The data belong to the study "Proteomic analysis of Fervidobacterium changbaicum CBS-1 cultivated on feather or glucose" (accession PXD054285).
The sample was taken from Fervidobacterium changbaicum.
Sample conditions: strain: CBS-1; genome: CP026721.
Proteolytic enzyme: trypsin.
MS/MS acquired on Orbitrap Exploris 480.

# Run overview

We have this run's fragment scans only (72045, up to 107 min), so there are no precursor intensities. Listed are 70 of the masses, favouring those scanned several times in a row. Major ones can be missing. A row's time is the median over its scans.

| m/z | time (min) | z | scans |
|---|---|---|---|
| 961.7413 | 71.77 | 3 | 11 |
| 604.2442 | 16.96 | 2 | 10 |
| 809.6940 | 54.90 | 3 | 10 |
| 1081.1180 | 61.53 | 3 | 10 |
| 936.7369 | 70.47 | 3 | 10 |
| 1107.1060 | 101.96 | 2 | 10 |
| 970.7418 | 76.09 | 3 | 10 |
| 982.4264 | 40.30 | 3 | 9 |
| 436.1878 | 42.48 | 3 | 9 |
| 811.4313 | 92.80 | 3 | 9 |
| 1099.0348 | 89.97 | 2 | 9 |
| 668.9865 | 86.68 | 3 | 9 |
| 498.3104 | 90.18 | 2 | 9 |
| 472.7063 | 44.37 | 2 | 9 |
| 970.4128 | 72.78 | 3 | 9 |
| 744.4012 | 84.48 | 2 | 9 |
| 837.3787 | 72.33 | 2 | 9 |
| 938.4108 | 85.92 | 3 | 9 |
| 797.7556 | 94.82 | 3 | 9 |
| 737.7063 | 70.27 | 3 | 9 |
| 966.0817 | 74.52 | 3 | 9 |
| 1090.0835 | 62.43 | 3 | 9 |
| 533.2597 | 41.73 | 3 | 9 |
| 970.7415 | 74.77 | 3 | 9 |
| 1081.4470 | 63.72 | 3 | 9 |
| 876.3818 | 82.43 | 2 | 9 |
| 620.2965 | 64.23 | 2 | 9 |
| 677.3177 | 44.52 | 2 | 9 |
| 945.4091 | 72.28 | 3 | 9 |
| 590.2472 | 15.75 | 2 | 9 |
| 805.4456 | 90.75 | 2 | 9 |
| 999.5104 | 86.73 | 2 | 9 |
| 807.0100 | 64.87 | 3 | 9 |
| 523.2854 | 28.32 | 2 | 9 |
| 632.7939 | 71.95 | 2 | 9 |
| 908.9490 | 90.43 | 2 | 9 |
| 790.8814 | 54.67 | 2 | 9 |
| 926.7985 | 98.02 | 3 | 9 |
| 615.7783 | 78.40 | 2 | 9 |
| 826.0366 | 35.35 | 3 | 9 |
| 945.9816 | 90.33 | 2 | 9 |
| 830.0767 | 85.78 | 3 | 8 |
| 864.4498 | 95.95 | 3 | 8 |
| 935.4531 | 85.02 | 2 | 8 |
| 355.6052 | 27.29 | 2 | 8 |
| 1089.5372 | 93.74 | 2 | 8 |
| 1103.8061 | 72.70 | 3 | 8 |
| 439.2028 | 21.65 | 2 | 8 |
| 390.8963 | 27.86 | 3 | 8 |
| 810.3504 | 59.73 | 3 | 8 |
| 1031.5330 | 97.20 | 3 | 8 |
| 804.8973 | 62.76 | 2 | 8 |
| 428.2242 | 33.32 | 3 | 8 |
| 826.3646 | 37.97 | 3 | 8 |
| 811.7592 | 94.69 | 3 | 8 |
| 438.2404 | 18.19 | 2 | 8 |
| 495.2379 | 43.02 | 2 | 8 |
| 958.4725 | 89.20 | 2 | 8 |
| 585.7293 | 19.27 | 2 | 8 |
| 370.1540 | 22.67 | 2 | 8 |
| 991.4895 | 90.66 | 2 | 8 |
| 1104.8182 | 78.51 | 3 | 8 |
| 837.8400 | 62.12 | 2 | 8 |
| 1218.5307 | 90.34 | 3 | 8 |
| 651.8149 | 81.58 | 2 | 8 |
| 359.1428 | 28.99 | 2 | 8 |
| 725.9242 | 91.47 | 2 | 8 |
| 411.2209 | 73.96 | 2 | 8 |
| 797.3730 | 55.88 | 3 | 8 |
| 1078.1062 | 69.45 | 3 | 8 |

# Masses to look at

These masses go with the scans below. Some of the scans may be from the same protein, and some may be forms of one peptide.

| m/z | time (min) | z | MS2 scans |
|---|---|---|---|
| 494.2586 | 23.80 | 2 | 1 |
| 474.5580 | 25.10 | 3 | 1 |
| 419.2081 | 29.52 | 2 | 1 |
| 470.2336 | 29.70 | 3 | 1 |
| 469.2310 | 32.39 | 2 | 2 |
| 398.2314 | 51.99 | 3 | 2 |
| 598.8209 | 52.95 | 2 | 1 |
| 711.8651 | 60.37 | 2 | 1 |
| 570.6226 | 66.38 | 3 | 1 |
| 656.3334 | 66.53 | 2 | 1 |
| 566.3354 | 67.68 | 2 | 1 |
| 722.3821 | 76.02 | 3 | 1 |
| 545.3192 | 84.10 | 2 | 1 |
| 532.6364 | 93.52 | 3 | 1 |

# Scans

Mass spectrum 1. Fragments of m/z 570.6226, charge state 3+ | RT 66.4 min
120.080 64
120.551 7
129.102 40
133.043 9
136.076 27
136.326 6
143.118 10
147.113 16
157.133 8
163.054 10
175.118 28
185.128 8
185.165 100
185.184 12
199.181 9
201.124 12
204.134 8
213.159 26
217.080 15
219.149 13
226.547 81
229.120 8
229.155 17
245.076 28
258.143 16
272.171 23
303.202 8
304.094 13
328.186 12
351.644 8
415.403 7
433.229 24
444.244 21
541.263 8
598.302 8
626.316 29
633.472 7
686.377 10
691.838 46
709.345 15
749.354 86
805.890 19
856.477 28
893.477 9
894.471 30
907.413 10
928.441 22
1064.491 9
Top candidate: VIDMGITDYEELRR, firm
From: (2Fe-2S)-binding protein (CBS1_01670, A0ABX5QQ37)
Matched peaks:
Y immonium: 136.076
y1: 175.118
a2: 185.165
int ID-CO: 201.124
b2: 213.159
int TD: 217.080
int ID: 229.120
int DMG: 304.094
b3: 328.186
y6++: 433.229
y8++: 541.263
y10++: 626.316
y11++: 691.838
y12++: 749.354
y13++: 805.890
y8-NH3: 1064.491

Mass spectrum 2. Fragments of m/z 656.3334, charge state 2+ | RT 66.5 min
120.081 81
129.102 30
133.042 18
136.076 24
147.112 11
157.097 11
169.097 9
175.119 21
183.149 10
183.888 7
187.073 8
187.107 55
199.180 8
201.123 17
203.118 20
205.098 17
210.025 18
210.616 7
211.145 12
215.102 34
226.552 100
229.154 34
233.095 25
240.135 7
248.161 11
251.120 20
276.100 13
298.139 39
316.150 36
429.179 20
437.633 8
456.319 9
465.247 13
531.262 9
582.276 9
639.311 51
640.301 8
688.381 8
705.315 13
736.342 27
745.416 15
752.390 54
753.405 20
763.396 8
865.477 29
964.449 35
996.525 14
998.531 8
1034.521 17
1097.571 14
Top candidate: DVTMIIGNGYTK, firm
From: L-erythro-3,5-diaminohexanoate dehydrogenase (CBS1_00035, A0ABX5QPB2)
Matched peaks:
y1-H2O: 129.102
Y immonium: 136.076
y1: 147.112
a2: 187.107
b2: 215.102
y2: 248.161
b3-H2O: 298.139
b3: 316.150
b4-H2O: 429.179
y6: 639.311
y7: 752.390
y8: 865.477
y9: 996.525
y10: 1097.571

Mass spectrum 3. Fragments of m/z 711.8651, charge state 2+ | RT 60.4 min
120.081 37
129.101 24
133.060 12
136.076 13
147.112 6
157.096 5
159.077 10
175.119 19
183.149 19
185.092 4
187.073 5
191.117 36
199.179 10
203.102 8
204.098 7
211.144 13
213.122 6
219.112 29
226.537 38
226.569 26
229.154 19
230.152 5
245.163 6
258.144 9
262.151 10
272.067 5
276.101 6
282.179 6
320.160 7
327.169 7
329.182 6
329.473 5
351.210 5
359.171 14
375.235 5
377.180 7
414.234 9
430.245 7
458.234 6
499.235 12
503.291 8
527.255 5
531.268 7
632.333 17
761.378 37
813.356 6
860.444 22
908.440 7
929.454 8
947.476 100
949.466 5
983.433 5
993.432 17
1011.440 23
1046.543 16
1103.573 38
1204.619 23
Top candidate: AFTGVSVEEQLSR, firm
From: Alpha-amylase (CBS1_07165, A0ABX5QSZ2)
Matched peaks:
F immonium: 120.081
int GV-CO: 129.101
int GV: 157.096
int TG: 159.077
y1: 175.119
a2: 191.117
b2: 219.112
int TGV: 258.144
y2: 262.151
b3: 320.160
int QLS: 329.182
b4-H2O: 359.171
y3: 375.235
b4: 377.180
b5-H2O: 458.234
y4: 503.291
y5: 632.333
y6: 761.378
y7: 860.444
y8: 947.476
y9: 1046.543
y10: 1103.573
y11: 1204.619

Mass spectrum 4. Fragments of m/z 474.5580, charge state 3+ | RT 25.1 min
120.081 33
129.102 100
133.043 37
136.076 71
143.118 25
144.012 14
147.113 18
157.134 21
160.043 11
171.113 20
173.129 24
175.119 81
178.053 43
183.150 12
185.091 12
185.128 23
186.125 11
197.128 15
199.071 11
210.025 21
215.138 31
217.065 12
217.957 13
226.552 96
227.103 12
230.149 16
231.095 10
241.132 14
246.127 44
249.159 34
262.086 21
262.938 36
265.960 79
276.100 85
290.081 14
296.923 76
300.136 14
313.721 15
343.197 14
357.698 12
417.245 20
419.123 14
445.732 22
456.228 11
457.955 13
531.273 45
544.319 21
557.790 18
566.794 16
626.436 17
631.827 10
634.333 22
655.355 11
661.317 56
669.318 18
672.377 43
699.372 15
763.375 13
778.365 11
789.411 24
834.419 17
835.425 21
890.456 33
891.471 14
Top candidate: C[Carbamidomethyl]EEITKEDIER, firm
From: (2Fe-2S)-binding protein (CBS1_01670, A0ABX5QQ37)
Matched peaks:
a1: 133.043
y1: 175.119
a2: 262.086
b2: 290.081
y3: 417.245
b3: 419.123
y7++: 445.732
y9-H2O++: 557.790
y9++: 566.794
y5: 661.317
y6: 789.411
y7: 890.456

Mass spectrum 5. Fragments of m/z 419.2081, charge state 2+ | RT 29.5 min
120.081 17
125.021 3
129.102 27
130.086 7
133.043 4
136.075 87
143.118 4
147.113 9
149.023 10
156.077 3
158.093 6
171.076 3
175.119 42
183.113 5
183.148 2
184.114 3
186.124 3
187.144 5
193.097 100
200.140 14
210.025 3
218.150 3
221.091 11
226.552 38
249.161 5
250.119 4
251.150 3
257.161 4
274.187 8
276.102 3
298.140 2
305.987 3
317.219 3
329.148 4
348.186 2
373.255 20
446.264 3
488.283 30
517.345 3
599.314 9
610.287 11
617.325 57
Top candidate: GYEDVVR, good
From: (2Fe-2S)-binding protein (CBS1_01670, A0ABX5QQ37)
Matched peaks:
Y immonium: 136.075
y1-NH3: 158.093
y1: 175.119
a2: 193.097
b2: 221.091
y2-NH3: 257.161
y2: 274.187
y3: 373.255
y4: 488.283
y5-H2O: 599.314
y5: 617.325

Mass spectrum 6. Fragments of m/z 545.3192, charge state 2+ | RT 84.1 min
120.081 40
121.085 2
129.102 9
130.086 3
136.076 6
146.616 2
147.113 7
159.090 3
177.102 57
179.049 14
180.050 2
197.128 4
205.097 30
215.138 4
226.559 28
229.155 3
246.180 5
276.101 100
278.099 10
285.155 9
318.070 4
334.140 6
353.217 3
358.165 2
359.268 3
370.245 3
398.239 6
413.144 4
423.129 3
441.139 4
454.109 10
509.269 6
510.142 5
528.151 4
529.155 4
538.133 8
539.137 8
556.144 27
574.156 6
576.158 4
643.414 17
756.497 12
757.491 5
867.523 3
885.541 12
Top candidate: GFEIGNLLVK, firm
From: (2Fe-2S)-binding protein (CBS1_01670, A0ABX5QQ37)
Matched peaks:
F immonium: 120.081
F immonium M+1: 121.085
y1-H2O: 129.102
y1-NH3: 130.086
y1: 147.113
a2: 177.102
b2: 205.097
y2-NH3: 229.155
y2: 246.180
int IGN: 285.155
b3: 334.140
y3: 359.268
int IGNL: 398.239
y6: 643.414
y7: 756.497
y8-H2O: 867.523
y8: 885.541

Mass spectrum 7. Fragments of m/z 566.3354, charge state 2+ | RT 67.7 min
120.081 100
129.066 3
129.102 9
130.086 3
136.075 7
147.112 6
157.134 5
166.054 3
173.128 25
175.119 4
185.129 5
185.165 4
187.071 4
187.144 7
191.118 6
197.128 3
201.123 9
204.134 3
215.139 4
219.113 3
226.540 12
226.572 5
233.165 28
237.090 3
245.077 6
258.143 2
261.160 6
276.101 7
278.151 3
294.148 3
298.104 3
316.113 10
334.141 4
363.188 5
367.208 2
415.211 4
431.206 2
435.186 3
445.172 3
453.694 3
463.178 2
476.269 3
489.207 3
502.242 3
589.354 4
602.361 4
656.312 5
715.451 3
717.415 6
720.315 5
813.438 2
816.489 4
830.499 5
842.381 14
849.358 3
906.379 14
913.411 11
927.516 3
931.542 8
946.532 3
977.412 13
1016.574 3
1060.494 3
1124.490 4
Top candidate: SLTLQIISEK, firm
From: (2Fe-2S)-binding protein (CBS1_01670, A0ABX5QQ37)
Matched peaks:
y1-H2O: 129.102
y1-NH3: 130.086
y1: 147.112
a2: 173.128
b2: 201.123
y2-H2O: 258.143
y3: 363.188
y4: 476.269
y5: 589.354
y6: 717.415
y7: 830.499
y8: 931.542
Probable co-eluting peptide: FLEDAFAGESMAHM[Oxidation]K, 3+, precursor 567.25. Ions: b2 261.160, y2 294.148, y3 431.206, y4 502.242, y6 720.315, y7 849.358, y8 906.379, y9 977.412, y10 1124.490

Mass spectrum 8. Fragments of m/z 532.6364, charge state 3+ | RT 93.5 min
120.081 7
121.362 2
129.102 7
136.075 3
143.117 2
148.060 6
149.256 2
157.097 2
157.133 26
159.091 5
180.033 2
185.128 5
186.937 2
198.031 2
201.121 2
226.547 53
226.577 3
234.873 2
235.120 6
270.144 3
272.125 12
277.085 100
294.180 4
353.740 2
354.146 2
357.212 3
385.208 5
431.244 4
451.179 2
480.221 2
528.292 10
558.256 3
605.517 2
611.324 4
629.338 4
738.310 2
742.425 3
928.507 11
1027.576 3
Top candidate: AIGVDLVWLTPHFK, firm
From: Alpha-amylase (CBS1_07165, A0ABX5QSZ2)
Matched peaks:
F immonium: 120.081
y1-H2O: 129.102
a2: 157.133
W immonium: 159.091
b2: 185.128
int GVD: 272.125
y2: 294.180
int IGVD: 385.208
y3: 431.244
y4: 528.292
y5-H2O: 611.324
y5: 629.338
y6: 742.425
y7: 928.507
y8: 1027.576

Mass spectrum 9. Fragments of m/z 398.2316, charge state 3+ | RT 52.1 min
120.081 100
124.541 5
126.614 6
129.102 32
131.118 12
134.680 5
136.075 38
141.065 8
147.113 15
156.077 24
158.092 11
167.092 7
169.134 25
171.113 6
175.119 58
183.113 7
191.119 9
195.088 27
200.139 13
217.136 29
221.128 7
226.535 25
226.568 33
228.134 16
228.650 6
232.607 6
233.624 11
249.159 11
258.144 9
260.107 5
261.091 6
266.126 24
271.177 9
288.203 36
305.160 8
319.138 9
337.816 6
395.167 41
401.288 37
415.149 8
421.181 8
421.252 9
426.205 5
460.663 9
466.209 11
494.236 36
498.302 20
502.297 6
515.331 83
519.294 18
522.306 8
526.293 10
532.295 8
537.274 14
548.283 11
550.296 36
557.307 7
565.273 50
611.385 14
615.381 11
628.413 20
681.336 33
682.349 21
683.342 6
Top candidate: GHAEVALNILR, firm
From: L-erythro-3,5-diaminohexanoate dehydrogenase (CBS1_00035, A0ABX5QPB2)
Matched peaks:
y1-NH3: 158.092
a2: 167.092
y1: 175.119
b2: 195.088
b3: 266.126
y2-NH3: 271.177
y2: 288.203
b4: 395.167
y3: 401.288
b5: 494.236
y4-NH3: 498.302
y4: 515.331
a6: 537.274
b6: 565.273
y5-NH3: 611.385
y5: 628.413

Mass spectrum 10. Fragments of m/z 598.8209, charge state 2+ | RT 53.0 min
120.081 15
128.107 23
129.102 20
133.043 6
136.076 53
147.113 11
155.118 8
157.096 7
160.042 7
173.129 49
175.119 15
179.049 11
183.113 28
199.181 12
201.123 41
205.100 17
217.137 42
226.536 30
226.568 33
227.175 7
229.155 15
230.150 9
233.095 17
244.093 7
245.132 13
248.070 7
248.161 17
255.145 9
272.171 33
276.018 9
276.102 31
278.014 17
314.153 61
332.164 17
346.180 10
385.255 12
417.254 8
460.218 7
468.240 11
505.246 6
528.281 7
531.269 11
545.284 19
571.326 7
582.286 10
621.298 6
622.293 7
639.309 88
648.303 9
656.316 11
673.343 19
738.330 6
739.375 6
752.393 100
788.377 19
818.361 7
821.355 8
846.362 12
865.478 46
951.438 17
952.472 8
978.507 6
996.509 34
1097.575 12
Compared with scan 2, this peptide measures about 115.02 Da lighter. The peaks in common include scan 2's y1, y2, y6, y7, y8 and y9. Shifted by that mass: scan 2's b3 to 201.123 (b2 here).
Top candidate: VTMIIGNGYTK, firm
From: L-erythro-3,5-diaminohexanoate dehydrogenase (CBS1_00035, A0ABX5QPB2)
Matched peaks:
y1-H2O: 129.102
Y immonium: 136.076
y1: 147.113
a2: 173.129
b2-H2O: 183.113
int II-CO: 199.181
b2: 201.123
int TM-CO: 205.100
int MI-CO: 217.137
int II: 227.175
y2-H2O: 230.150
int TM: 233.095
int MI: 245.132
y2: 248.161
b3-H2O: 314.153
b3: 332.164
int TMI: 346.180
y4: 468.240
y5: 582.286
y6-H2O: 621.298
y6: 639.309
y7: 752.393
y8: 865.478
y9-H2O: 978.507
y9: 996.509

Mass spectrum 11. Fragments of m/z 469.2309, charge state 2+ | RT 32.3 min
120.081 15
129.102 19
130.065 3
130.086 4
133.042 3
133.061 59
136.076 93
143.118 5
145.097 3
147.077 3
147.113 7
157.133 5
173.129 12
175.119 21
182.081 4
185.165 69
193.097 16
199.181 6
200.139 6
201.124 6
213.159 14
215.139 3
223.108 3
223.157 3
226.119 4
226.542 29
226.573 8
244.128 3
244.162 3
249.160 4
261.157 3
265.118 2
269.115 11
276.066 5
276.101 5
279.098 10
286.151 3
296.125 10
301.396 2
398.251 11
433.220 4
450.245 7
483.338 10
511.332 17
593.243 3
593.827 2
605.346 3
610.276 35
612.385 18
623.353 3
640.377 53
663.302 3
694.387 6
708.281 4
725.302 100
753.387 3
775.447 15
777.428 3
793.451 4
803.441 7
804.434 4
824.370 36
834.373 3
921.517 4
Top candidate: IVDC[Carbamidomethyl]FQR, firm
From: Alpha-amylase (CBS1_07165, A0ABX5QSZ2)
Matched peaks:
F immonium: 120.081
C(cam) immonium: 133.042
y1: 175.119
a2: 185.165
b2: 213.159
y2-NH3: 286.151
y3-NH3: 433.220
y3: 450.245
y4-NH3: 593.243
y4: 610.276
y5-NH3: 708.281
y5: 725.302
y6: 824.370

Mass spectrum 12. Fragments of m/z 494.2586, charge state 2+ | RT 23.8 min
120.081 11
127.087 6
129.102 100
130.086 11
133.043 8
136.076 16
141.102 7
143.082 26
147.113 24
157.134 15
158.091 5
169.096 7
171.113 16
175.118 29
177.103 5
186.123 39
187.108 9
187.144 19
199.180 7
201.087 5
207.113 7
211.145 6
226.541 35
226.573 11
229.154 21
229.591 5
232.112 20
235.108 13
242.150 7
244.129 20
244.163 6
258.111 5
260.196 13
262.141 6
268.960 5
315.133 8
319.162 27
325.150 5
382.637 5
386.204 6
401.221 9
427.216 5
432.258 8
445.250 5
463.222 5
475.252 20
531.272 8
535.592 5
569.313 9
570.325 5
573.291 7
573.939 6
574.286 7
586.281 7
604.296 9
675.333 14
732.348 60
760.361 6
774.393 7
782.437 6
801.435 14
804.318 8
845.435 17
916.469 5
Top candidate: AALGAEGVGKD, firm
From: L-erythro-3,5-diaminohexanoate dehydrogenase (CBS1_00035, A0ABX5QPB2)
Matched peaks:
b2: 143.082
int ALG: 242.150
y2-H2O: 244.129
int GAE: 258.111
y2: 262.141
int GAEG: 315.133
y3: 319.162
y5: 475.252
y6-H2O: 586.281
y6: 604.296
y7: 675.333
y8: 732.348
y9: 845.435
y10: 916.469

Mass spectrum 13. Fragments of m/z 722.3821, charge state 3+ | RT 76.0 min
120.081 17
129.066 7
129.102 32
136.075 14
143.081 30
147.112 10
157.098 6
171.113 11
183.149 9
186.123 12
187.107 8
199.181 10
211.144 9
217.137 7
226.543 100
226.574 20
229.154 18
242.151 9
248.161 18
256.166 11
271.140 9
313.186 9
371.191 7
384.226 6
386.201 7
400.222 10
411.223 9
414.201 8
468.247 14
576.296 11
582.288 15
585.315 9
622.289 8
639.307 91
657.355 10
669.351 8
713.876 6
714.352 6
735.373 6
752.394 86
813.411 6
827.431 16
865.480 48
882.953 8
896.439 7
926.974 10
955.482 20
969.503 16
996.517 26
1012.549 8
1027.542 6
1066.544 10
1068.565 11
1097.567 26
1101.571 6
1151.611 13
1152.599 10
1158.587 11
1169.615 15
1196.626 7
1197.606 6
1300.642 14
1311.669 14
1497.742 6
Relative to scan 2, this peptide measures about 853.47 Da heavier. Shared peaks include scan 2's y1, y2, y6, y7, y8, y9 and y10. Shifted by that mass: that scan's b2 to 1068.565 (b12 here), b3 to 1169.615 (b13 here).
Top candidate: AALGAEGVGKDVTMIIGNGYTK, firm
From: L-erythro-3,5-diaminohexanoate dehydrogenase (CBS1_00035, A0ABX5QPB2)
Matched peaks:
int GA: 129.066
y1-H2O: 129.102
Y immonium: 136.075
b2: 143.081
y1: 147.112
int GV: 157.098
int LG: 171.113
int GK: 186.123
int ALG: 242.151
y2: 248.161
b3: 256.166
b4: 313.186
int LGAE: 371.191
b5: 384.226
y3: 411.223
y4: 468.247
y5: 582.288
b13++: 585.315
y6-NH3: 622.289
y6: 639.307
b8: 669.351
y7-NH3: 735.373
y7: 752.394
y8: 865.480
y17-NH3++: 882.953
y18++: 926.974
y19++: 955.482
b11: 969.503
y9: 996.517
b12: 1068.565
y10: 1097.567
b13-H2O: 1151.611
b13-NH3: 1152.599
b13: 1169.615
y11: 1196.626
b14: 1300.642
y12: 1311.669

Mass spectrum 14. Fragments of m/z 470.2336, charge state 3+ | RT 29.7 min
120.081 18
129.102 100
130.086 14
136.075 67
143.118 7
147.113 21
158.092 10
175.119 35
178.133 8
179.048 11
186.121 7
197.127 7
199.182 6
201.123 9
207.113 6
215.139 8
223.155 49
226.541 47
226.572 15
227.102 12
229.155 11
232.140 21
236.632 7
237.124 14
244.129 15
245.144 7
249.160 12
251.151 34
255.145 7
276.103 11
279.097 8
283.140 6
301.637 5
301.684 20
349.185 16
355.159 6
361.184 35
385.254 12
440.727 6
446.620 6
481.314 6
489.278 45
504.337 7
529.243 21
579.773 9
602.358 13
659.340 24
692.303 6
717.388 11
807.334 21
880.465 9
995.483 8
Top candidate: HIYDYDIKEGR, firm
From: Alpha-amylase (CBS1_07165, A0ABX5QSZ2)
Matched peaks:
Y immonium: 136.075
y1-NH3: 158.092
y1: 175.119
a2: 223.155
y2: 232.140
y4-NH3++: 236.632
y4++: 245.144
b2: 251.151
int YD: 279.097
y5++: 301.684
y3: 361.184
y7++: 440.727
y4: 489.278
b4: 529.243
y9++: 579.773
y5: 602.358
b5: 692.303
y6: 717.388
b6: 807.334
y7: 880.465
y8: 995.483

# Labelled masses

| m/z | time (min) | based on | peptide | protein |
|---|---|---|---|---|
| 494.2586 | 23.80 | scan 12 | AALGAEGVGKD | L-erythro-3,5-diaminohexanoate dehydrogenase (A0ABX5QPB2) |
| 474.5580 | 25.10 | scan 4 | C[Carbamidomethyl]EEITKEDIER | (2Fe-2S)-binding protein (A0ABX5QQ37) |
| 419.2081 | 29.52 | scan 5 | GYEDVVR | (2Fe-2S)-binding protein (A0ABX5QQ37) |
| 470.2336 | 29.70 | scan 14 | HIYDYDIKEGR | Alpha-amylase (A0ABX5QSZ2) |
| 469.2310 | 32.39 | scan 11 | IVDC[Carbamidomethyl]FQR | Alpha-amylase (A0ABX5QSZ2) |
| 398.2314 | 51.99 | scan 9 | GHAEVALNILR | L-erythro-3,5-diaminohexanoate dehydrogenase (A0ABX5QPB2) |
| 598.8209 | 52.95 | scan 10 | VTMIIGNGYTK | L-erythro-3,5-diaminohexanoate dehydrogenase (A0ABX5QPB2) |
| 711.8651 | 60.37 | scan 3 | AFTGVSVEEQLSR | Alpha-amylase (A0ABX5QSZ2) |
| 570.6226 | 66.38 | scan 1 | VIDMGITDYEELRR | (2Fe-2S)-binding protein (A0ABX5QQ37) |
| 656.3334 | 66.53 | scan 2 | DVTMIIGNGYTK | L-erythro-3,5-diaminohexanoate dehydrogenase (A0ABX5QPB2) |
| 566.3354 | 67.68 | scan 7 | SLTLQIISEK | (2Fe-2S)-binding protein (A0ABX5QQ37) |
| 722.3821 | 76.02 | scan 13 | AALGAEGVGKDVTMIIGNGYTK | L-erythro-3,5-diaminohexanoate dehydrogenase (A0ABX5QPB2) |
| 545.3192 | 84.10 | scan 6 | GFEIGNLLVK | (2Fe-2S)-binding protein (A0ABX5QQ37) |
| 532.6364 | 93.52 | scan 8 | AIGVDLVWLTPHFK | Alpha-amylase (A0ABX5QSZ2) |

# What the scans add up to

- Scans 1, 4, 5, 6 and 7: 5 peptides of (2Fe-2S)-binding protein (CBS1_01670, A0ABX5QQ37). These scans cover residues 65-74, 501-507, 522-546 and 562-571 of its 618 residues.
- Scans 2, 9, 10, 12 and 13: 5 peptides of L-erythro-3,5-diaminohexanoate dehydrogenase (CBS1_00035, A0ABX5QPB2). These scans cover residues 299-331 of its 345 residues.
- Scans 3, 8, 11 and 14: 4 peptides of Alpha-amylase (CBS1_07165, A0ABX5QSZ2). These scans cover residues 34-47, 189-199, 270-276 and 369-381 of its 454 residues.